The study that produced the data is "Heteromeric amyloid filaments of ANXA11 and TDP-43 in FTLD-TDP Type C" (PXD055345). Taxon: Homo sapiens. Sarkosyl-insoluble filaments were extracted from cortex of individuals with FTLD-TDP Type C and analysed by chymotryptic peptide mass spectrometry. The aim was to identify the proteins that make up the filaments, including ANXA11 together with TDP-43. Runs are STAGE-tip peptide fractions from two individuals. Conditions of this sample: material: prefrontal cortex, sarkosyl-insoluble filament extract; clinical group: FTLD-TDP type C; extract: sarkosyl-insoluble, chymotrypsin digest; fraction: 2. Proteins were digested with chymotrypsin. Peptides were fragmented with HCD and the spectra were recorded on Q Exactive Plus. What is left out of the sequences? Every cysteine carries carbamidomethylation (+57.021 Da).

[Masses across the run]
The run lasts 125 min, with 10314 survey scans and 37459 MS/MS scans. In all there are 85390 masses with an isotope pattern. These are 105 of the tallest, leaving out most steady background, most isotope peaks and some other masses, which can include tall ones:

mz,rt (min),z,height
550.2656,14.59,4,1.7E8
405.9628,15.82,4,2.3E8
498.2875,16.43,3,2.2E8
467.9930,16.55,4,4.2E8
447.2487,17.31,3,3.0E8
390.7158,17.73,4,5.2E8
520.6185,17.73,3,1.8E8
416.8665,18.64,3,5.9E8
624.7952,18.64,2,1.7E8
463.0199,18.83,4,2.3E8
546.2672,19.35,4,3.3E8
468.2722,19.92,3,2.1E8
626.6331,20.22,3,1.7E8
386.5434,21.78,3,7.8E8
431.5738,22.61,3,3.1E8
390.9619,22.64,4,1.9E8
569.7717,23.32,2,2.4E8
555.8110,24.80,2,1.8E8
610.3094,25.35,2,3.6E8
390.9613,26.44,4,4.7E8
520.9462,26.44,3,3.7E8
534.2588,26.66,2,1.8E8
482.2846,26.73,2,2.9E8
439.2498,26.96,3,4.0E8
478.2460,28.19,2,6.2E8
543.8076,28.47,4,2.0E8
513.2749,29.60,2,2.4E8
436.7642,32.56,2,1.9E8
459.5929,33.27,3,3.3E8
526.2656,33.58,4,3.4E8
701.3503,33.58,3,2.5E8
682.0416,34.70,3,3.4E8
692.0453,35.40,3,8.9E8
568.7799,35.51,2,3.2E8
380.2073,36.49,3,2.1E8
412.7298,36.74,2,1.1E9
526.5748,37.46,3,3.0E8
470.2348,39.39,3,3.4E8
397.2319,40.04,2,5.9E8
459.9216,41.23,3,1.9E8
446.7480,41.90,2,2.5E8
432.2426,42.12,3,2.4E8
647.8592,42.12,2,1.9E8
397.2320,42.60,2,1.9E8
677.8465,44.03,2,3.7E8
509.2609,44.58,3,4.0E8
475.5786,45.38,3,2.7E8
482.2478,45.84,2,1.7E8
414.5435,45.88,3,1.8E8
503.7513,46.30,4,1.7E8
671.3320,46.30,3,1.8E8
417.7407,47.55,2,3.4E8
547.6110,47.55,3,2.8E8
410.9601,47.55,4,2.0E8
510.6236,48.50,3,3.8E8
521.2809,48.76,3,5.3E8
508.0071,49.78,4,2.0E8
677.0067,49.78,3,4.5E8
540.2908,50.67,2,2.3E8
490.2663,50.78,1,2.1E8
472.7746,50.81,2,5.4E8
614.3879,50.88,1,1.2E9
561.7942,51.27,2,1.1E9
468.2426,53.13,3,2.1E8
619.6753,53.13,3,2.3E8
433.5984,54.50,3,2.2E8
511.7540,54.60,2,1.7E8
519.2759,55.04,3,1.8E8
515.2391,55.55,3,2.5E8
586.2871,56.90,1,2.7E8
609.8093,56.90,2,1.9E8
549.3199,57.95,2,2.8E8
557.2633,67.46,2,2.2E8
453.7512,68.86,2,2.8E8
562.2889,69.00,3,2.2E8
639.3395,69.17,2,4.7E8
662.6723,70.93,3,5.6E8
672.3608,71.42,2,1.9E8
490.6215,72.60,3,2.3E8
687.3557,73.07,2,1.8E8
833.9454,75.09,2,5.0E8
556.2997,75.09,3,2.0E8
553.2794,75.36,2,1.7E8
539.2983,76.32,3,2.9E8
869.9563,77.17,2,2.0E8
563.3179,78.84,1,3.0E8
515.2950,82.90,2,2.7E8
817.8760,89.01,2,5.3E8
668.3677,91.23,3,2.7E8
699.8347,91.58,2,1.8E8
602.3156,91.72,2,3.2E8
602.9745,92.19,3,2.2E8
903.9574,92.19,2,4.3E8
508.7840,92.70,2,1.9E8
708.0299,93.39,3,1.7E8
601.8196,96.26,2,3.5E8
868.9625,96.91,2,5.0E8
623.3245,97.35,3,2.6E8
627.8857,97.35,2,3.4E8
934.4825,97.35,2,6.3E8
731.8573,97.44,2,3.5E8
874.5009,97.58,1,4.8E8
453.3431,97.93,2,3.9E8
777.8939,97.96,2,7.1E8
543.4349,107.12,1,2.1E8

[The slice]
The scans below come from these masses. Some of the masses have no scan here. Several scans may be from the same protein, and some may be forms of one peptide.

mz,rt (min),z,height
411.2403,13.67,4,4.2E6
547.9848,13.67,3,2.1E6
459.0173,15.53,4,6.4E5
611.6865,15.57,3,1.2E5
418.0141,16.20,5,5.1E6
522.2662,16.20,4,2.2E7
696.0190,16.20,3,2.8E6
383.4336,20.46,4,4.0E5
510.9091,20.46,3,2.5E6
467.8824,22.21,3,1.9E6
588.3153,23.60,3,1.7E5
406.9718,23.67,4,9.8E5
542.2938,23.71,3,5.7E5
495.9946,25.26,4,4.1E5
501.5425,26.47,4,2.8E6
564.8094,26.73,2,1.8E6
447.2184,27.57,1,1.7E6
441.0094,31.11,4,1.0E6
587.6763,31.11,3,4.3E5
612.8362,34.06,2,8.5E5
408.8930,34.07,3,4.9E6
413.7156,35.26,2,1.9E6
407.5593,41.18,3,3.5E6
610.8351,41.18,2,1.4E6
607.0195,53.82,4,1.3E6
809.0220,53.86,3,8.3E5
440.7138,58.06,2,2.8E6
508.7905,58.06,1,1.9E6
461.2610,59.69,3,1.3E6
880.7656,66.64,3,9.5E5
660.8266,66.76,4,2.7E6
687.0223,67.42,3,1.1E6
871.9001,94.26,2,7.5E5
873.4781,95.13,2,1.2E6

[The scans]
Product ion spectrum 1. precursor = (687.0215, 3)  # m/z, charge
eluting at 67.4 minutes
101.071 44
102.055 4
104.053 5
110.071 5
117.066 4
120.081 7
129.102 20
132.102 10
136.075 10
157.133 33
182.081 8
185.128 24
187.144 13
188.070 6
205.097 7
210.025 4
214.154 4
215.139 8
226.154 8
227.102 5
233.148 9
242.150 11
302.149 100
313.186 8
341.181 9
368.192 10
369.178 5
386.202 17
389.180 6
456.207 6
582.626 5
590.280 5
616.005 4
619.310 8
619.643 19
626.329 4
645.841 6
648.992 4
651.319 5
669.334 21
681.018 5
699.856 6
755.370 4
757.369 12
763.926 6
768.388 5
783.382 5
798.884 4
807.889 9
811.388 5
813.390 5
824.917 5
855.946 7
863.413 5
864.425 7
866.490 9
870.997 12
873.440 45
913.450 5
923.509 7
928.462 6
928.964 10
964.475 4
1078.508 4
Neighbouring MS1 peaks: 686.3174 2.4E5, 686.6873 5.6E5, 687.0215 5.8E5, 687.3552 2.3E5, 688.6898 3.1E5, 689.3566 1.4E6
Assigned peaks:
132.102 → y1 +L
233.148 → y2 +T
1078.508 → y9
645.841 → y11++ +IV
824.917 → y14++ +KDD
873.440 → y15++ +P
582.626 → y15+++
185.128 → b2 +AL
313.186 → b3 +Q
768.388 → b7
626.329 → b11++
855.946 → b15++
913.450 → b16++ +D
215.139 → y2-H2O
864.425 → y15-H2O++
928.462 → y16-H2O++
928.964 → y16-NH3++
157.133 → a2
681.018 → parent-NH3+++
341.181 → internal PKD
456.207 → internal PKDD
101.071 → imm Q
102.055 → imm E
104.053 → imm M
Proposed sequence: ALQPKDDIVDRAKMEDTL as its M+1 isotope [99%]
Source protein: Glycine--tRNA ligase (GARS1, P41250)

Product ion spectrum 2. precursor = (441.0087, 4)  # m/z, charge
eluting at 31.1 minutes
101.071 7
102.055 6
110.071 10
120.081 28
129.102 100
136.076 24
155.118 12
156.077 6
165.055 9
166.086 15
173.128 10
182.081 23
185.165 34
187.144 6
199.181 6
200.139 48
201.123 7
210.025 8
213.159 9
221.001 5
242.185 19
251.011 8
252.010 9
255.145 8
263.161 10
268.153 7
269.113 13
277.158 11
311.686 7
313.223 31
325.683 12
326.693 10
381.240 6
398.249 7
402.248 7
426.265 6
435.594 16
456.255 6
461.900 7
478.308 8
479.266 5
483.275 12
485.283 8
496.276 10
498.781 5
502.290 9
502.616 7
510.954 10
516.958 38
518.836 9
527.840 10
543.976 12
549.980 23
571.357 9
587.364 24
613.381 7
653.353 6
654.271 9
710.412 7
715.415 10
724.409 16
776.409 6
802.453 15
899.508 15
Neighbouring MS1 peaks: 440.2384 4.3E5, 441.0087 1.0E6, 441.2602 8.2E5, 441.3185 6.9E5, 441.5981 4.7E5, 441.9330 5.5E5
Assigned peaks:
402.248 → y4
587.364 → y6 +GK
715.415 → y7 +Q
802.453 → y8 +S
268.153 → y8+++
899.508 → y9 +P
498.781 → y10++ +P
724.409 → y14++
483.275 → y14+++
516.958 → y15+++ +T
549.980 → y16+++ +V
213.159 → b2 +IV
543.976 → b16+++
185.165 → a2
456.255 → internal TPRT
101.071 → imm Q
Proposed sequence: IVTPRTPPPSQGKGRGL [99%]
Source protein: Myelin basic protein (MBP, P02686)

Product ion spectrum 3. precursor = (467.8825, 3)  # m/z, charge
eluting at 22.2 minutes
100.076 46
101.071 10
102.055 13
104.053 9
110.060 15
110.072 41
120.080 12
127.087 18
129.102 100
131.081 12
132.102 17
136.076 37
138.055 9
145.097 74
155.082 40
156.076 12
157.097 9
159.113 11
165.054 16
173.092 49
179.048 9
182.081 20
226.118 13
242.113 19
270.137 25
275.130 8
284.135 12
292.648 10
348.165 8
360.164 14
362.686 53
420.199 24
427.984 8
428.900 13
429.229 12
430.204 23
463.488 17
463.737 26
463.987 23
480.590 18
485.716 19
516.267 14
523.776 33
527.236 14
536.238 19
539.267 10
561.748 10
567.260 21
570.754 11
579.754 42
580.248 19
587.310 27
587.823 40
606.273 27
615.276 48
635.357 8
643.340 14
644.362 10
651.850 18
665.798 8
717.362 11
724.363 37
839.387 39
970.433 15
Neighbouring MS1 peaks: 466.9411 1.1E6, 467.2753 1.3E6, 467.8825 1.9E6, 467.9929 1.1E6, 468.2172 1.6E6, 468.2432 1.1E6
Assigned peaks:
360.164 → y3 +HGF
516.267 → y4 +R
587.310 → y5 +A
724.363 → y6 +H
362.686 → y6++
839.387 → y7 +D
420.199 → y7++
970.433 → y8 +M
485.716 → y8++
536.238 → y9++ +T
579.754 → y10++ +S
615.276 → y11++ +A
665.798 → y12++ +T
173.092 → b2 +AT
527.236 → y9-H2O++
570.754 → y10-H2O++
606.273 → y11-H2O++
155.082 → b2-H2O
226.118 → b3-H2O
145.097 → a2
104.053 → imm M
110.072 → imm H
120.080 → imm F
Proposed sequence: ATASTMDHARHGF [99%]
Source protein: Myelin basic protein (MBP, P02686)

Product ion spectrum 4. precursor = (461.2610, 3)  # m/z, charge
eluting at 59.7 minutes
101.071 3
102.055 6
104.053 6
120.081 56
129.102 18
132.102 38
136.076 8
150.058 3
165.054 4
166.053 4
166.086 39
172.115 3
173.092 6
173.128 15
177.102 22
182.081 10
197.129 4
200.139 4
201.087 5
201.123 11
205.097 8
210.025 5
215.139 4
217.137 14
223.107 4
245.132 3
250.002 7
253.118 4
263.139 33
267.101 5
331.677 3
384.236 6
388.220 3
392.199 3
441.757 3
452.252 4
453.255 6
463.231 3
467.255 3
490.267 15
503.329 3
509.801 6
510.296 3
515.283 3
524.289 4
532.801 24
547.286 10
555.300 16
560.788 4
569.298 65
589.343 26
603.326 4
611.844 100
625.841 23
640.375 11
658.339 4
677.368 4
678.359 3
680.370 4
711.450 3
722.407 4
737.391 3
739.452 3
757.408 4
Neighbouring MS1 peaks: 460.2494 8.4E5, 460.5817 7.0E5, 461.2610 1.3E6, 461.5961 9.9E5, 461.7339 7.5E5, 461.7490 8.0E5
Assigned peaks:
132.102 → y1 +L
532.801 → y9++
589.343 → y10++ +L
205.097 → b2 +GF
490.267 → b8++
569.298 → b10++ +TG
625.841 → b11++ +I
524.289 → y9-NH3++
560.788 → b10-NH3++
177.102 → a2
120.081 → imm F
Proposed sequence: GFLPRHRDTGIL [90%]
Source protein: Myelin basic protein (MBP, P02686)

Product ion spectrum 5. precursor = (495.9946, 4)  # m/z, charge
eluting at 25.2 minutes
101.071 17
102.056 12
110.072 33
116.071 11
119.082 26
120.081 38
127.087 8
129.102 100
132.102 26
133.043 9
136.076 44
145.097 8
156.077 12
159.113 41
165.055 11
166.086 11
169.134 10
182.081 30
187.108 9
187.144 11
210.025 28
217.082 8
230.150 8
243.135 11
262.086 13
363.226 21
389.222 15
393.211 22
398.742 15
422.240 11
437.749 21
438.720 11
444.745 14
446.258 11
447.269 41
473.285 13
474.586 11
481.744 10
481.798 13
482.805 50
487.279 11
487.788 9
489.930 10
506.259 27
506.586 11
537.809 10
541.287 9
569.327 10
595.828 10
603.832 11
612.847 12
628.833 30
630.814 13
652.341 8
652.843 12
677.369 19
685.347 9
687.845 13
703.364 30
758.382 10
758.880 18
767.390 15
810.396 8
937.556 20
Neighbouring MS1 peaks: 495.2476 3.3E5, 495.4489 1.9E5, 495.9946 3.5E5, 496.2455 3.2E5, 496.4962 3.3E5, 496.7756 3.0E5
Assigned peaks:
132.102 → y1 +L
937.556 → y8
537.809 → y9++ +H
652.843 → y11++ +DN(deam)
703.364 → y12++ +T
767.390 → y13++ +Q
262.086 → b2 +TC
758.382 → y13-H2O++
758.880 → y13-NH3++
101.071 → imm Q
110.072 → imm H
133.043 → imm C(cam)
Proposed sequence: TCSVQTDN(deam)HPKTSRVHL [85%]
Source protein: Opioid-binding protein/cell adhesion molecule (OPCML, Q14982) (or a close relative)

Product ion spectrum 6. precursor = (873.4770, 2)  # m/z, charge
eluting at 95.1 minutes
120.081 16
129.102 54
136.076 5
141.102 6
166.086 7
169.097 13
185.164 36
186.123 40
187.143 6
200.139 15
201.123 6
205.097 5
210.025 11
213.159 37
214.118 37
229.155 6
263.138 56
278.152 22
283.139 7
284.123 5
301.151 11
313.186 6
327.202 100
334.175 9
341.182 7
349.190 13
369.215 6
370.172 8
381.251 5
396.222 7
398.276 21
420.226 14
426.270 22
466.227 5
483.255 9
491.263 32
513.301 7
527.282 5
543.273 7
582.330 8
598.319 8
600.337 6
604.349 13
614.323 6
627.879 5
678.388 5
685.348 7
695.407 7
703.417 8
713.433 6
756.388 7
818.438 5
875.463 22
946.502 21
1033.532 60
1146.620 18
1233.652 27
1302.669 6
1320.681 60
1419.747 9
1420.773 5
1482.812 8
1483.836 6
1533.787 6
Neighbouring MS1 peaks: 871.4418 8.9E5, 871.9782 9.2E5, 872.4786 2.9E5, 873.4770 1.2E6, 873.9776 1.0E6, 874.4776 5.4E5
Assigned peaks: no ion series assigned
Proposed sequence: no confident match

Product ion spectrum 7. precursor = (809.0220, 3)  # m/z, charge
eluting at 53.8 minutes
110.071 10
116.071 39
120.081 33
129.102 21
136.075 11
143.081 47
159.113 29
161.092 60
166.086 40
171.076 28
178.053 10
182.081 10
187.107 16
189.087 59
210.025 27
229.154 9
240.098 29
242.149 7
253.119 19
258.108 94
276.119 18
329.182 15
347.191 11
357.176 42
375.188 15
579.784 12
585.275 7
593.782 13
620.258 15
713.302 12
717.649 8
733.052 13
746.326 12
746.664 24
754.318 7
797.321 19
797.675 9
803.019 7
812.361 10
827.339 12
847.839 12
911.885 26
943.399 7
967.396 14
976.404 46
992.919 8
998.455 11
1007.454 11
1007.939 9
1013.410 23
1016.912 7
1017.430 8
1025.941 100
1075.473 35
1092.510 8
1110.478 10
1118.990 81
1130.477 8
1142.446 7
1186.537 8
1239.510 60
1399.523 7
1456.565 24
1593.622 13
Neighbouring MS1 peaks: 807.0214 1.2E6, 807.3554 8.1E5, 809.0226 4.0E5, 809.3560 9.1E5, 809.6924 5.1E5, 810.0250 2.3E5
Assigned peaks:
166.086 → y1 +F
253.119 → y2 +S
827.339 → y6
1013.410 → y7 +W
1142.446 → y8 +E
1239.510 → y9 +P
620.258 → y9++
1399.523 → y10 +C
1456.565 → y11 +G
1593.622 → y12 +H
797.321 → y12++
847.839 → y13++ +T
911.885 → y14++ +K
976.404 → y15++ +E
1025.941 → y16++ +V
1075.473 → y17++ +V
1118.990 → y18++ +S
746.326 → y18+++
189.087 → b2 +ST
276.119 → b3 +S
375.188 → b4 +V
1186.537 → b11
593.782 → b11++
1130.477 → b19++
967.396 → y15-H2O++
1017.430 → y16-NH3++
1110.478 → y18-NH3++
171.076 → b2-H2O
258.108 → b3-H2O
357.176 → b4-H2O
998.455 → b17-NH3++
161.092 → a2
347.191 → a4
803.019 → parent-H2O+++
159.113 → internal SV-CO
187.107 → internal SV
110.071 → imm H
120.081 → imm F
746.664 → y18+++ isotope
Proposed sequence: STSVVEKTHGCPEWREECSF [99%]
Source protein: Rab11 family-interacting protein 5 (RAB11FIP5, Q9BXF6)

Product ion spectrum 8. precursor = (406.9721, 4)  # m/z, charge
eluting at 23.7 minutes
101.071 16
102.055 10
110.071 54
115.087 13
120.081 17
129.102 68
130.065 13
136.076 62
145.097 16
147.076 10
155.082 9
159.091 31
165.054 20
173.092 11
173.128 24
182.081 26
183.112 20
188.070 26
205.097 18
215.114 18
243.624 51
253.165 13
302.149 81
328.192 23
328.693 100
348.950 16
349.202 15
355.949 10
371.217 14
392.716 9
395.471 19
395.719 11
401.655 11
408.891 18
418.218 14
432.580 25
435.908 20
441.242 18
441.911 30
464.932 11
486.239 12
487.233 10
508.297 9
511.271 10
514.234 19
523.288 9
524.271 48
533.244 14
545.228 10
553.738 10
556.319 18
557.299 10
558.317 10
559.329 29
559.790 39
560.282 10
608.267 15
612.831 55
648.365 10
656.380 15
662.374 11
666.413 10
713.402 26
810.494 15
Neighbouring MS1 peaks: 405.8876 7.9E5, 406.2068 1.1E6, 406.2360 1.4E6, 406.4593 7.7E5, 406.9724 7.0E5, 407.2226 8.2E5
Assigned peaks:
205.097 → y1 +W
302.149 → y2 +P
556.319 → y10++
371.217 → y10+++
523.288 → y15+++
392.716 → y15++++
514.234 → b6
612.831 → b13++
408.891 → b13+++
662.374 → b14++ +V
441.911 → b14+++
511.271 → b11-H2O++
486.239 → a6
159.091 → imm W
Proposed sequence: GGDRGAPKRGSGKVPW [90%]
Source protein: a variant or close relative of Myelin basic protein (MBP, P02686)

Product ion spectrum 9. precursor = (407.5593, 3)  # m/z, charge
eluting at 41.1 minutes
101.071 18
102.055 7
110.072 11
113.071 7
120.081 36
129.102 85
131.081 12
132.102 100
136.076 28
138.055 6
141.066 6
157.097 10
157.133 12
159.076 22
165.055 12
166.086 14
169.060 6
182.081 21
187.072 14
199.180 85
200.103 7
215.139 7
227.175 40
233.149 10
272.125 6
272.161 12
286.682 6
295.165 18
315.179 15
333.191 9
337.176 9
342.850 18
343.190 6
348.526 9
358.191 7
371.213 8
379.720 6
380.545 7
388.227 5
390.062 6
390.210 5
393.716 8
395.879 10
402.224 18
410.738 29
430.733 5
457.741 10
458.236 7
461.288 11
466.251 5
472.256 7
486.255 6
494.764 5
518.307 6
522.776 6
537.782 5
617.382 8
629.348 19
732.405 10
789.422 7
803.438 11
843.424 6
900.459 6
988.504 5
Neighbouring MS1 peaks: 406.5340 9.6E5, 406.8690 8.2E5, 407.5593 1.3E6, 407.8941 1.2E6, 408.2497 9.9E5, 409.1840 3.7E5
Assigned peaks:
132.102 → y1 +L
233.149 → y2 +T
333.191 → b3 +KGF
461.288 → b4 +K
518.307 → b5 +G
617.382 → b6 +V
732.405 → b7 +D
803.438 → b8 +A
402.224 → b8++
466.251 → b9++ +Q
988.504 → b10 +G
494.764 → b10++
215.139 → y2-H2O
272.161 → y3-H2O
537.782 → y11-H2O++
315.179 → b3-H2O
358.191 → b7-NH3++
393.716 → b8-NH3++
457.741 → b9-NH3++
486.255 → b10-NH3++
272.125 → internal GVD
101.071 → imm Q
120.081 → imm F
Proposed sequence: KGFKGVDAQGTL [99%]
Source protein: Myelin basic protein (MBP, P02686)

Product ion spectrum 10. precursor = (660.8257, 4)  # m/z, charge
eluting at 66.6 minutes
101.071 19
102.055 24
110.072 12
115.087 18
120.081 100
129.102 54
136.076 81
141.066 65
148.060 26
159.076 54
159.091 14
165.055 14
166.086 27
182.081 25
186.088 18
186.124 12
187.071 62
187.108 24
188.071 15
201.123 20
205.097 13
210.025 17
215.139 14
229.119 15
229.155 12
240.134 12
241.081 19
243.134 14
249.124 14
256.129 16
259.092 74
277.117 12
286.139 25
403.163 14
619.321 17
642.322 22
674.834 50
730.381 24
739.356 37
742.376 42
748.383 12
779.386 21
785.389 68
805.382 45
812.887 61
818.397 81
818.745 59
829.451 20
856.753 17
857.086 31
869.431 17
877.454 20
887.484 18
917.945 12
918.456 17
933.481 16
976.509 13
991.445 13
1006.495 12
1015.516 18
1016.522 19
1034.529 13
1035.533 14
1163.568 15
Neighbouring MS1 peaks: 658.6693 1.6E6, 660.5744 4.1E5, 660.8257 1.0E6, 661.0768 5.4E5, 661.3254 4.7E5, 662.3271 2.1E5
Assigned peaks:
148.060 → y1 +E
748.383 → y6
933.481 → y8 +GK
1034.529 → y9 +T
1163.568 → y10 +E
739.356 → y13++ +EGQ
812.887 → y14++ +F
869.431 → y15++ +L
917.945 → y16++ +P
742.376 → y19+++ +ARY
785.389 → y20+++ +E
818.397 → y21+++ +V
856.753 → y22+++ +D
187.071 → b2 +AD
286.139 → b3 +V
642.322 → b6 +EAR
805.382 → b7 +Y
1015.516 → b9 +PL
674.834 → b12++ +FEG
259.092 → y2-H2O
1016.522 → y9-H2O
159.076 → a2
186.088 → internal GQ
186.124 → internal GK
201.123 → internal VE-CO
215.139 → internal TI
229.119 → internal VE
243.134 → internal IE
249.124 → internal FE-CO
277.117 → internal FE
101.071 → imm Q
102.055 → imm E
120.081 → imm F
136.076 → imm Y
857.086 → y22+++ isotope
1035.533 → y9 isotope
Proposed sequence: ADVEARYPLFEGQETGKKETIEE as its M+1 isotope [99%]
Source protein: Glycine--tRNA ligase (GARS1, P41250)

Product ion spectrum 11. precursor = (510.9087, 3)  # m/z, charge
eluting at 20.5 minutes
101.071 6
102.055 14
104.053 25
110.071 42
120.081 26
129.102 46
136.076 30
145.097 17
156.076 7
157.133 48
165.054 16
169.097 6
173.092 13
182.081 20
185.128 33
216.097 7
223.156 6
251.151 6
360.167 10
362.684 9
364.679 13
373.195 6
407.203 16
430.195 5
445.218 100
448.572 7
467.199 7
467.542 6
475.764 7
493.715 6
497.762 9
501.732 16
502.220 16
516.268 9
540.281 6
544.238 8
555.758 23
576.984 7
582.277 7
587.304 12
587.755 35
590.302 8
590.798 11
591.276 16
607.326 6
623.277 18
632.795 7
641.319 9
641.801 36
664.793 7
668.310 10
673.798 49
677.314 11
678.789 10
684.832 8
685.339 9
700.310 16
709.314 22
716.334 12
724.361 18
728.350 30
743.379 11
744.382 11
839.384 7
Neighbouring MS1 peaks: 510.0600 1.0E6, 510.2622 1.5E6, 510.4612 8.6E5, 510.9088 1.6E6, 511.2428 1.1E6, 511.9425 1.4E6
Compared with scan 3, this peptide measures about 129.08 Da heavier. Recurring here: that scan's y3, y4, y5, y6, y6++ and y7.
Assigned peaks:
360.167 → y3 +HGF
516.268 → y4 +R
587.304 → y5 +A
724.361 → y6 +H
362.684 → y6++
839.384 → y7 +D
493.715 → y8++ +M(ox)
544.238 → y9++ +T
587.755 → y10++ +S
623.277 → y11++ +A
673.798 → y12++ +T
709.314 → y13++ +A
185.128 → b2 +LA
555.758 → y10-CH4SO++
591.276 → y11-CH4SO++
641.801 → y12-CH4SO++
664.793 → y12-H2O++
677.314 → y13-CH4SO++
700.310 → y13-H2O++
157.133 → a2
104.053 → imm M
110.071 → imm H
120.081 → imm F
Proposed sequence: LATASTM(ox)DHARHGF [99%]
Source protein: Myelin basic protein (MBP, P02686)

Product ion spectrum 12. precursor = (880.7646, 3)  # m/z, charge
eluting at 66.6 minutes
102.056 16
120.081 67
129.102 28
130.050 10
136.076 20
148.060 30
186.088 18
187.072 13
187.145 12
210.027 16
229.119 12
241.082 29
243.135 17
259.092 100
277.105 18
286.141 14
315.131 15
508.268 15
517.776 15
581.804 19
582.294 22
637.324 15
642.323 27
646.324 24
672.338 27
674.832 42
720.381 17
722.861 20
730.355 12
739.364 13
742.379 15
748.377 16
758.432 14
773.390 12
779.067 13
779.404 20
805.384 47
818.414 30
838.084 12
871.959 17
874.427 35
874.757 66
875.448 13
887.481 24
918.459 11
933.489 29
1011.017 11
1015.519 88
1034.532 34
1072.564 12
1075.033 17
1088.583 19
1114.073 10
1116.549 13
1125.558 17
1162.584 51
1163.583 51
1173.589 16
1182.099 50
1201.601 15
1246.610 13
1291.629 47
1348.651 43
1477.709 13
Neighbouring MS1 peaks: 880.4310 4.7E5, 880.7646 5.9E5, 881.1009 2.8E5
Assigned peaks:
148.060 → y1 +E
277.105 → y2 +E
748.377 → y6
933.489 → y8 +GK
1034.532 → y9 +T
517.776 → y9++
1163.583 → y10 +E
582.294 → y10++
1477.709 → y13 +EGQ
739.364 → y13++
818.414 → y21+++
187.072 → b2 +AD
286.141 → b3 +V
642.323 → b6 +EAR
805.384 → b7 +Y
1015.519 → b9 +PL
508.268 → b9++
1162.584 → b10 +F
581.804 → b10++
1291.629 → b11 +E
646.324 → b11++
1348.651 → b12 +G
674.832 → b12++
1075.033 → b19++
1125.558 → b20++ +T
1182.099 → b21++ +I
1246.610 → b22++ +E
130.050 → y1-H2O
259.092 → y2-H2O
730.355 → y6-H2O
637.324 → b11-H2O++
1116.549 → b20-H2O++
1173.589 → b21-NH3++
874.427 → parent-H2O+++
874.757 → parent-NH3+++
186.088 → internal GQ
229.119 → internal VE
243.135 → internal IE
315.131 → internal EGQ
672.338 → internal PLFEGQ
102.056 → imm E
120.081 → imm F
136.076 → imm Y
Proposed sequence: ADVEARYPLFEGQETGKKETIEE as its M+1 isotope [99%]
Source protein: Glycine--tRNA ligase (GARS1, P41250)

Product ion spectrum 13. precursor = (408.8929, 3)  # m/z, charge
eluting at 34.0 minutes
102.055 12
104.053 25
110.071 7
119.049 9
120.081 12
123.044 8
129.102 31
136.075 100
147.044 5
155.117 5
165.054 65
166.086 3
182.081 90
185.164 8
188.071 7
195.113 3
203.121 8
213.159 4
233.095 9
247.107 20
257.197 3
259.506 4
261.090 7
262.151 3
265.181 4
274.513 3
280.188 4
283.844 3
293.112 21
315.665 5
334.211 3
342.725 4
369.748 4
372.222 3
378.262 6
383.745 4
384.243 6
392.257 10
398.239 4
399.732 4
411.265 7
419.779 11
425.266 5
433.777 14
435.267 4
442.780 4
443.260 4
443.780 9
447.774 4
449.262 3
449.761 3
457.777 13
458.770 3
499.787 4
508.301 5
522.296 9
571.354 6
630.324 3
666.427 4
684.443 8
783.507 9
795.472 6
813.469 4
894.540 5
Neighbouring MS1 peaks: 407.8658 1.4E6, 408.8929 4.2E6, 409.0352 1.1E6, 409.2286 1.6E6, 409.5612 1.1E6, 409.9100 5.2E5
Assigned peaks:
182.081 → y1 +Y
257.197 → b2 +KK
129.102 → b2++
372.222 → b3 +D
443.260 → b4 +A
571.354 → b5 +K
684.443 → b6 +L
342.725 → b6++
783.507 → b7 +V
392.257 → b7++
457.777 → b8++ +M
522.296 → b9++ +E
293.112 → y2-H2O
666.427 → b6-H2O
334.211 → b6-NH3++
383.745 → b7-NH3++
449.262 → b8-NH3++
185.164 → internal LV-CO
213.159 → internal LV
233.095 → internal ME-CO
261.090 → internal ME
102.055 → imm E
104.053 → imm M
136.075 → imm Y
449.761 → b8-NH3++ isotope
Proposed sequence: KKDAKLVMEY [99%]
Source protein: Glycine--tRNA ligase (GARS1, P41250)

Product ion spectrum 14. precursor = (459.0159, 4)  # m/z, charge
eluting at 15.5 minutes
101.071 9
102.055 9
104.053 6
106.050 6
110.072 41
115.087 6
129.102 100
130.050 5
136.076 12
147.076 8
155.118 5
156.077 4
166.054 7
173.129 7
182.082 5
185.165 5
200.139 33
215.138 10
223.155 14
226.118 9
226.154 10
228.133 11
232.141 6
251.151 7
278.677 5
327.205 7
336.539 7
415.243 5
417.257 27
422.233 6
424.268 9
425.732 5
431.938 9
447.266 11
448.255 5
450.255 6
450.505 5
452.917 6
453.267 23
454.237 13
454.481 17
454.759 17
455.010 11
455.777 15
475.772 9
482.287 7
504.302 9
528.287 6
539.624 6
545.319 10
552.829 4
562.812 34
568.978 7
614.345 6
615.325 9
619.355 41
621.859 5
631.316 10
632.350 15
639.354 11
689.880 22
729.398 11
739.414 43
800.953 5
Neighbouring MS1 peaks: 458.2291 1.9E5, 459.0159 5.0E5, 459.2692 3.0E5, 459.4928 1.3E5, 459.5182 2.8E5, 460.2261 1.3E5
Assigned peaks:
232.141 → y2 +GR
417.257 → y4 +GK
545.319 → y5 +Q
632.350 → y6 +S
729.398 → y7 +P
639.354 → y12++
689.880 → y13++ +T
739.414 → y14++ +V
568.978 → y16+++ +NI
278.677 → b5++
327.205 → b6++ +P
455.777 → b8++ +RT
504.302 → b9++ +P
336.539 → b9+++
552.829 → b10++ +P
528.287 → y5-NH3
614.345 → y6-H2O
615.325 → y6-NH3
226.118 → b2-NH3
447.266 → b8-NH3++
454.759 → parent-NH3++++
101.071 → imm Q
455.010 → parent-NH3++++ isotope
Proposed sequence: KNIVTPRTPPPSQGKGR [99%]
Source protein: Myelin basic protein (MBP, P02686)

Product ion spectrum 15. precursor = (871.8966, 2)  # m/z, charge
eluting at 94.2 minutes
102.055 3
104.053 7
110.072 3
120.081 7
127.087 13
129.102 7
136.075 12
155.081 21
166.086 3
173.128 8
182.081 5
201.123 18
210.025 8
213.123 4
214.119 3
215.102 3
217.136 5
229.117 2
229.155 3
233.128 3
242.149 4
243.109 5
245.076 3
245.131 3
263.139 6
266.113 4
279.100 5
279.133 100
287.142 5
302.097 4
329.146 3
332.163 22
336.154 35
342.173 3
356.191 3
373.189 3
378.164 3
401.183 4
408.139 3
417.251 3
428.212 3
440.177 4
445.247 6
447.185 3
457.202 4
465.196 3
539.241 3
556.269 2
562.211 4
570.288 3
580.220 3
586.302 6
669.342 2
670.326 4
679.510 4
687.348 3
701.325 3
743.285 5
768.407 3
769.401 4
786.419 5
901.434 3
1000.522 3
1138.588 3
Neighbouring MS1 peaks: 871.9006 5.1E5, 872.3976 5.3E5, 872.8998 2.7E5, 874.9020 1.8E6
Assigned peaks:
182.081 → y1 +Y
279.133 → y2 +P
336.154 → y3 +G
465.196 → y4 +E
580.220 → y5 +D
743.285 → y6 +Y
201.123 → b2 +SI
332.163 → b3 +M
445.247 → b4 +I
687.348 → b6 +QN
786.419 → b7 +V
901.434 → b8 +D
447.185 → y4-H2O
562.211 → y5-H2O
669.342 → b6-H2O
670.326 → b6-NH3
768.407 → b7-H2O
173.128 → a2
417.251 → a4
127.087 → internal GP-CO
155.081 → internal GP
214.119 → internal NV
215.102 → internal VD
217.136 → internal IM-CO
242.149 → internal IQ
243.109 → internal QN
245.076 → internal DE
245.131 → internal IM
263.139 → internal VY
302.097 → internal DEG
329.146 → internal NVD
342.173 → internal QNV
356.191 → internal IQN
373.189 → internal MIQ
378.164 → internal DVY
408.139 → internal YDE
428.212 → internal NVDV
457.202 → internal QNVD
102.055 → imm E
104.053 → imm M
136.075 → imm Y
Proposed sequence: SIMIQNVDVYDEGPY [99%]
Source protein: Opioid-binding protein/cell adhesion molecule (OPCML, Q14982)

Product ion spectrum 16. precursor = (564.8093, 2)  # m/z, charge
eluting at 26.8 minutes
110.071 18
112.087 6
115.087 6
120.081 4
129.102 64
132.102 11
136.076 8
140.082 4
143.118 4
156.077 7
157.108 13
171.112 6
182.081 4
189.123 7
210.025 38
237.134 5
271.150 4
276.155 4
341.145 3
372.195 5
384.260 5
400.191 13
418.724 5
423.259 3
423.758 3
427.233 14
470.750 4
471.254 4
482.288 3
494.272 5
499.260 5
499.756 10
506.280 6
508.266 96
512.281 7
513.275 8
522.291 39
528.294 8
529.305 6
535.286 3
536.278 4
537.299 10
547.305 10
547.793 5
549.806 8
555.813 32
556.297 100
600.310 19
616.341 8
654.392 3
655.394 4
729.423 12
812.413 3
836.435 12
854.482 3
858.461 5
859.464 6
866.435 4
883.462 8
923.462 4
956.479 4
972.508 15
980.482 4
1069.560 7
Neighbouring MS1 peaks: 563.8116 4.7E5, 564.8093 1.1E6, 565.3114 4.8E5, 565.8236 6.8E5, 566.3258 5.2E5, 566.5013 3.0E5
Assigned peaks:
132.102 → y1 +L
189.123 → y2 +G
276.155 → y3 +S
529.305 → y5 +PR
616.341 → y6 +S
729.423 → y7 +I
858.461 → y8 +E
972.508 → y9 +N
271.150 → b2 +RN
400.191 → b3 +E
513.275 → b4 +I
600.310 → b5 +S
427.233 → b7++ +PR
470.750 → b8++ +S
499.260 → b9++ +G
171.112 → y2-H2O
512.281 → y5-NH3
836.435 → b7-NH3
418.724 → b7-NH3++
923.462 → b8-NH3
980.482 → b9-NH3
372.195 → a3
556.297 → parent-NH3++
112.087 → imm R-NH3
Proposed sequence: RNEISPRSGL [99%]
Source protein: Glycine--tRNA ligase (GARS1, P41250)

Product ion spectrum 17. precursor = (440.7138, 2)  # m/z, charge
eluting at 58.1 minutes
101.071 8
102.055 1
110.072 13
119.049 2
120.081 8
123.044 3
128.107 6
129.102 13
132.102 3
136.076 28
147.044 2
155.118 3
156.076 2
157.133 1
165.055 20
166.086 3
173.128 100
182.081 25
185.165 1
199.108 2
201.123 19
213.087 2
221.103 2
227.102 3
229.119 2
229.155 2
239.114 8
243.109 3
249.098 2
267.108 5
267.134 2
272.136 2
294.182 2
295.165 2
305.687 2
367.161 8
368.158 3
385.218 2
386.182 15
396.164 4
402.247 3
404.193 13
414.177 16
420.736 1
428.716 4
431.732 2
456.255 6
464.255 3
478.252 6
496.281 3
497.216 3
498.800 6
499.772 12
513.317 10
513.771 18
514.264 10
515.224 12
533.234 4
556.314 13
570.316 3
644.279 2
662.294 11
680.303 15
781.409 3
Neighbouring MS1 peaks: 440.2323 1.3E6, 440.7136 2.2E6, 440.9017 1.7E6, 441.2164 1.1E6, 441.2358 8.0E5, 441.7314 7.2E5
Assigned peaks:
166.086 → y1 +F
267.134 → y2 +T
404.193 → y3 +H
533.234 → y4 +E
680.303 → y5 +F
201.123 → b2 +TV
386.182 → y3-H2O
515.224 → y4-H2O
662.294 → y5-H2O
173.128 → a2
221.103 → internal HT-H2O
239.114 → internal HT
249.098 → internal EH-H2O
267.108 → internal EH
368.158 → internal EHT
396.164 → internal FEH-H2O
414.177 → internal FEH
102.055 → imm E
110.072 → imm H
120.081 → imm F
Proposed sequence: TVFEHTF [95%]
Source protein: Glycine--tRNA ligase (GARS1, P41250)

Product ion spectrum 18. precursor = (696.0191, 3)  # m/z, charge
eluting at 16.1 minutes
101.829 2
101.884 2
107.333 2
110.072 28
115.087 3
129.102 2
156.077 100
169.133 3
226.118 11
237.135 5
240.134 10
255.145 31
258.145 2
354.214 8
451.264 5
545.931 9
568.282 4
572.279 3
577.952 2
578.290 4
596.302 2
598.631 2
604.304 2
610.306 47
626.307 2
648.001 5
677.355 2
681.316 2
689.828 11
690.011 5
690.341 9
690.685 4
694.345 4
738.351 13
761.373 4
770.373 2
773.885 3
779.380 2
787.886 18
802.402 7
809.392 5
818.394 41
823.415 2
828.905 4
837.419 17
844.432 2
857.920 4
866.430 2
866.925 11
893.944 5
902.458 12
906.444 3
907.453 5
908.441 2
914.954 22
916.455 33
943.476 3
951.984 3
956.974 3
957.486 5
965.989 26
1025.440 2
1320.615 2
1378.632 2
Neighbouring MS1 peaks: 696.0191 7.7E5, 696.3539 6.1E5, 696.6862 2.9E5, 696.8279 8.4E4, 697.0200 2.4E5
Assigned peaks:
156.077 → y1 +H
255.145 → y2 +V
354.214 → y3 +V
451.264 → y4 +P
694.345 → y6 +EN
626.307 → y11++
738.351 → y13++ +SH
802.402 → y14++ +K
866.430 → y15++ +Q
914.954 → y16++ +P
610.306 → y16+++
648.001 → y17+++ +L
258.145 → b3 +GSL
761.373 → b14++
818.394 → b15++ +N
866.925 → b16++ +P
916.455 → b17++ +V
965.989 → b18++ +V
237.135 → y2-H2O
906.444 → y16-NH3++
240.134 → b3-H2O
857.920 → b16-H2O++
907.453 → b17-H2O++
690.011 → parent-H2O+++
690.341 → parent-NH3+++
226.118 → internal PQ
110.072 → imm H
Proposed sequence: GSLPQKSHGRTQDENPVVH [99%]
Source protein: Myelin basic protein (MBP, P02686)

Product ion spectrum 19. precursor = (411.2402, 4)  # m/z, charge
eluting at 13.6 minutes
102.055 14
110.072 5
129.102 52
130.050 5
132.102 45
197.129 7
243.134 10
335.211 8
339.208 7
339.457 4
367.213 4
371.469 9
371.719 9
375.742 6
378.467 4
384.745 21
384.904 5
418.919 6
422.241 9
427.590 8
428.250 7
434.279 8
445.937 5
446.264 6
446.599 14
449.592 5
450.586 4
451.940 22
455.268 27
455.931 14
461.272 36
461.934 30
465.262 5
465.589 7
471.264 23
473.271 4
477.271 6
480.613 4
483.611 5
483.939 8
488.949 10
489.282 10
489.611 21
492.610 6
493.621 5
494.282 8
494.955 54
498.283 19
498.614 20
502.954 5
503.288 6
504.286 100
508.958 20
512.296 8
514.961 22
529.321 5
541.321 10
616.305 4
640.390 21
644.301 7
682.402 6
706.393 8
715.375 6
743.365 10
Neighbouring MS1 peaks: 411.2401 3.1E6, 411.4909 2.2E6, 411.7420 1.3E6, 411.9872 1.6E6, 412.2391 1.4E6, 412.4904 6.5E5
Assigned peaks:
132.102 → y1 +L
514.961 → y13+++
512.296 → b5
640.390 → b6 +K
384.745 → b7++ +K
434.279 → b8++ +V
384.904 → b10+++ +ER
427.590 → b11+++ +Q
461.272 → b12+++ +T
504.286 → b13+++ +E
243.134 → y2-H2O
367.213 → b4-NH3
494.282 → b5-H2O
375.742 → b7-H2O++
682.402 → b12-H2O++
129.102 → a2
102.055 → imm E
Proposed sequence: VGRAQKKVERQTEL [99%]
Source protein: Polyadenylate-binding protein 1 (PABPC1, P11940) (or a close relative)

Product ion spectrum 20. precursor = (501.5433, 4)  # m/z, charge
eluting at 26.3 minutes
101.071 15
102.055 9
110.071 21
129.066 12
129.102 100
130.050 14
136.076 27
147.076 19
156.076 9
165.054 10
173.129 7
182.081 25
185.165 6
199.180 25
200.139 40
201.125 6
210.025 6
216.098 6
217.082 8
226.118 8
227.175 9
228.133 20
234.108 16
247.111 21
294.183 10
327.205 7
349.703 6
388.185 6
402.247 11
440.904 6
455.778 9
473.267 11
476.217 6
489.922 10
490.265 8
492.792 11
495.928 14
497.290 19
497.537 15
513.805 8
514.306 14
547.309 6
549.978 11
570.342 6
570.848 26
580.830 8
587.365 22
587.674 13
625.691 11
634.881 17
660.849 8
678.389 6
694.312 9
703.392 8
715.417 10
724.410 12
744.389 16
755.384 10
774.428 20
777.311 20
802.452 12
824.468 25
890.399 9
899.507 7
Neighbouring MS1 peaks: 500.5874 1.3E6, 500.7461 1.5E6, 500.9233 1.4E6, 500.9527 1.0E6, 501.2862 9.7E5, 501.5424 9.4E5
Against scan 14, this peptide measures about 170.11 Da heavier. Shared peaks include scan 14's b6++ and b8++. Moved by the same mass: scan 14's y2 to 402.247 (y4 here), y4 to 587.365 (y6 here), y5 to 715.417 (y7 here), y6 to 802.452 (y8 here), y7 to 899.507 (y9 here).
Assigned peaks:
402.247 → y4
587.365 → y6 +GK
294.183 → y6++
715.417 → y7 +Q
802.452 → y8 +S
899.507 → y9 +P
547.309 → y11++ +PP
724.410 → y14++ +PRT
824.468 → y16++ +VT
549.978 → y16+++
587.674 → y17+++ +I
625.691 → y18+++ +N
327.205 → b6++
455.778 → b8++ +RT
570.342 → y6-NH3
349.703 → y7-NH3++
490.265 → y10-NH3++
226.118 → b2-NH3
497.290 → parent-NH3++++
101.071 → imm Q
497.537 → parent-NH3++++ isotope
Proposed sequence: KNIVTPRTPPPSQGKGRGL [99%]
Source protein: Myelin basic protein (MBP, P02686)

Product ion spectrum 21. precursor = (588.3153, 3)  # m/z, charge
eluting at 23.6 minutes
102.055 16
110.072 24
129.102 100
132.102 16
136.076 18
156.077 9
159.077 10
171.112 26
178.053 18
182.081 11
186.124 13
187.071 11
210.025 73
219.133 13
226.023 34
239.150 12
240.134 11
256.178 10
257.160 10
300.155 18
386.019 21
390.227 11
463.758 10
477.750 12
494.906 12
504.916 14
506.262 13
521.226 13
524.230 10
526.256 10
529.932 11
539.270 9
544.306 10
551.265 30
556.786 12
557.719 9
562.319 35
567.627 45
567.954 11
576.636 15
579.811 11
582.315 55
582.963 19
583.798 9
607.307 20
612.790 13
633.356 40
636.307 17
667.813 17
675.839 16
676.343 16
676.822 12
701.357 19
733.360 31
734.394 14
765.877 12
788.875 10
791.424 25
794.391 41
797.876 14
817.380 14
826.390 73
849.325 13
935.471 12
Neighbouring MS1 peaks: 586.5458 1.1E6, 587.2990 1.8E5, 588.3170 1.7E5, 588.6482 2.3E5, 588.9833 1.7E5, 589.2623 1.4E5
Assigned peaks:
132.102 → y1 +L
219.133 → y2 +S
562.319 → y6
633.356 → y7 +A
791.424 → y9 +GT
935.471 → y11 +GS
256.178 → b2 +VR
544.306 → y6-H2O
239.150 → b2-NH3
477.750 → b9-H2O++
506.262 → b10-H2O++
556.786 → b11-H2O++
582.315 → parent-H2O+++
257.160 → internal AGK
102.055 → imm E
Proposed sequence: VRLKDSEGSGTAGKTGSL [90%]
Source protein: Intersectin-1 (ITSN1, Q15811)

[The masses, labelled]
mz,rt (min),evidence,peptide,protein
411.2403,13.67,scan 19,VGRAQKKVERQTEL,PABPC1 (or a close relative)
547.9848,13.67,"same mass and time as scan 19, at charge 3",VGRAQKKVERQTEL,PABPC1 (or a close relative)
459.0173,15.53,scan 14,KNIVTPRTPPPSQGKGR,MBP
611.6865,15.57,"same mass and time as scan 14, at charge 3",KNIVTPRTPPPSQGKGR,MBP
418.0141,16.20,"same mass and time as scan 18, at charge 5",GSLPQKSHGRTQDENPVVH,MBP
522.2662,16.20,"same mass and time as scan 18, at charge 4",GSLPQKSHGRTQDENPVVH,MBP
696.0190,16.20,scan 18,GSLPQKSHGRTQDENPVVH,MBP
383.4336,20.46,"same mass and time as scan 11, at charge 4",LATASTM(ox)DHARHGF,MBP
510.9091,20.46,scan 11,LATASTM(ox)DHARHGF,MBP
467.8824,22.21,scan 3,ATASTMDHARHGF,MBP
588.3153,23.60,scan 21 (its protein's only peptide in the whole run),VRLKDSEGSGTAGKTGSL,ITSN1 (rests on one peptide)
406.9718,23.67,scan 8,GGDRGAPKRGSGKVPW,a variant or close relative of MBP
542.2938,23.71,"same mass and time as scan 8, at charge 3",GGDRGAPKRGSGKVPW,a variant or close relative of MBP
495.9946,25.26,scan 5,TCSVQTDN(deam)HPKTSRVHL,OPCML (or a close relative)
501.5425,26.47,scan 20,KNIVTPRTPPPSQGKGRGL,MBP
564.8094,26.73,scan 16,RNEISPRSGL,GARS1
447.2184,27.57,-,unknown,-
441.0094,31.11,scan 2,IVTPRTPPPSQGKGRGL,MBP
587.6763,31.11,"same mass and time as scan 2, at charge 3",IVTPRTPPPSQGKGRGL,MBP
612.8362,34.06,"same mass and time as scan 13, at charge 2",KKDAKLVMEY,GARS1
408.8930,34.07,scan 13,KKDAKLVMEY,GARS1
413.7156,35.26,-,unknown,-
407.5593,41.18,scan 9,KGFKGVDAQGTL,MBP
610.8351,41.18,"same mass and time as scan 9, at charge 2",KGFKGVDAQGTL,MBP
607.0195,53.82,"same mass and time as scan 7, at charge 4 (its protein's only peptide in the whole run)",STSVVEKTHGCPEWREECSF,RAB11FIP5 (rests on one peptide)
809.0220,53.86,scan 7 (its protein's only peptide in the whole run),STSVVEKTHGCPEWREECSF,RAB11FIP5 (rests on one peptide)
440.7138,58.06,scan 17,TVFEHTF,GARS1
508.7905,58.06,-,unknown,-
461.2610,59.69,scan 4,GFLPRHRDTGIL,MBP
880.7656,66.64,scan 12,ADVEARYPLFEGQETGKKETIEE as its M+1 isotope,GARS1
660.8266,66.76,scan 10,ADVEARYPLFEGQETGKKETIEE as its M+1 isotope,GARS1
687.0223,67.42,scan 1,ALQPKDDIVDRAKMEDTL as its M+1 isotope,GARS1
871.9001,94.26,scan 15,SIMIQNVDVYDEGPY,OPCML
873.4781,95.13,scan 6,unknown,-

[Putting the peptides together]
- Scans 1, 10, 12, 13, 16 and 17: 5 peptides of Glycine--tRNA ligase (GARS1, P41250). These scans cover residues 111-128, 331-340, 509-518, 587-593 and 717-739 of its 739 residues.
- Scans 2, 3, 4, 8, 9, 11, 14, 18 and 20: 9 peptides of Myelin basic protein (MBP, P02686) or of its close relatives.
- Scans 5 and 15: 2 peptides of Opioid-binding protein/cell adhesion molecule (OPCML, Q14982). These scans cover residues 99-130 of its 345 residues. 1 of the peptides could also come from a close relative.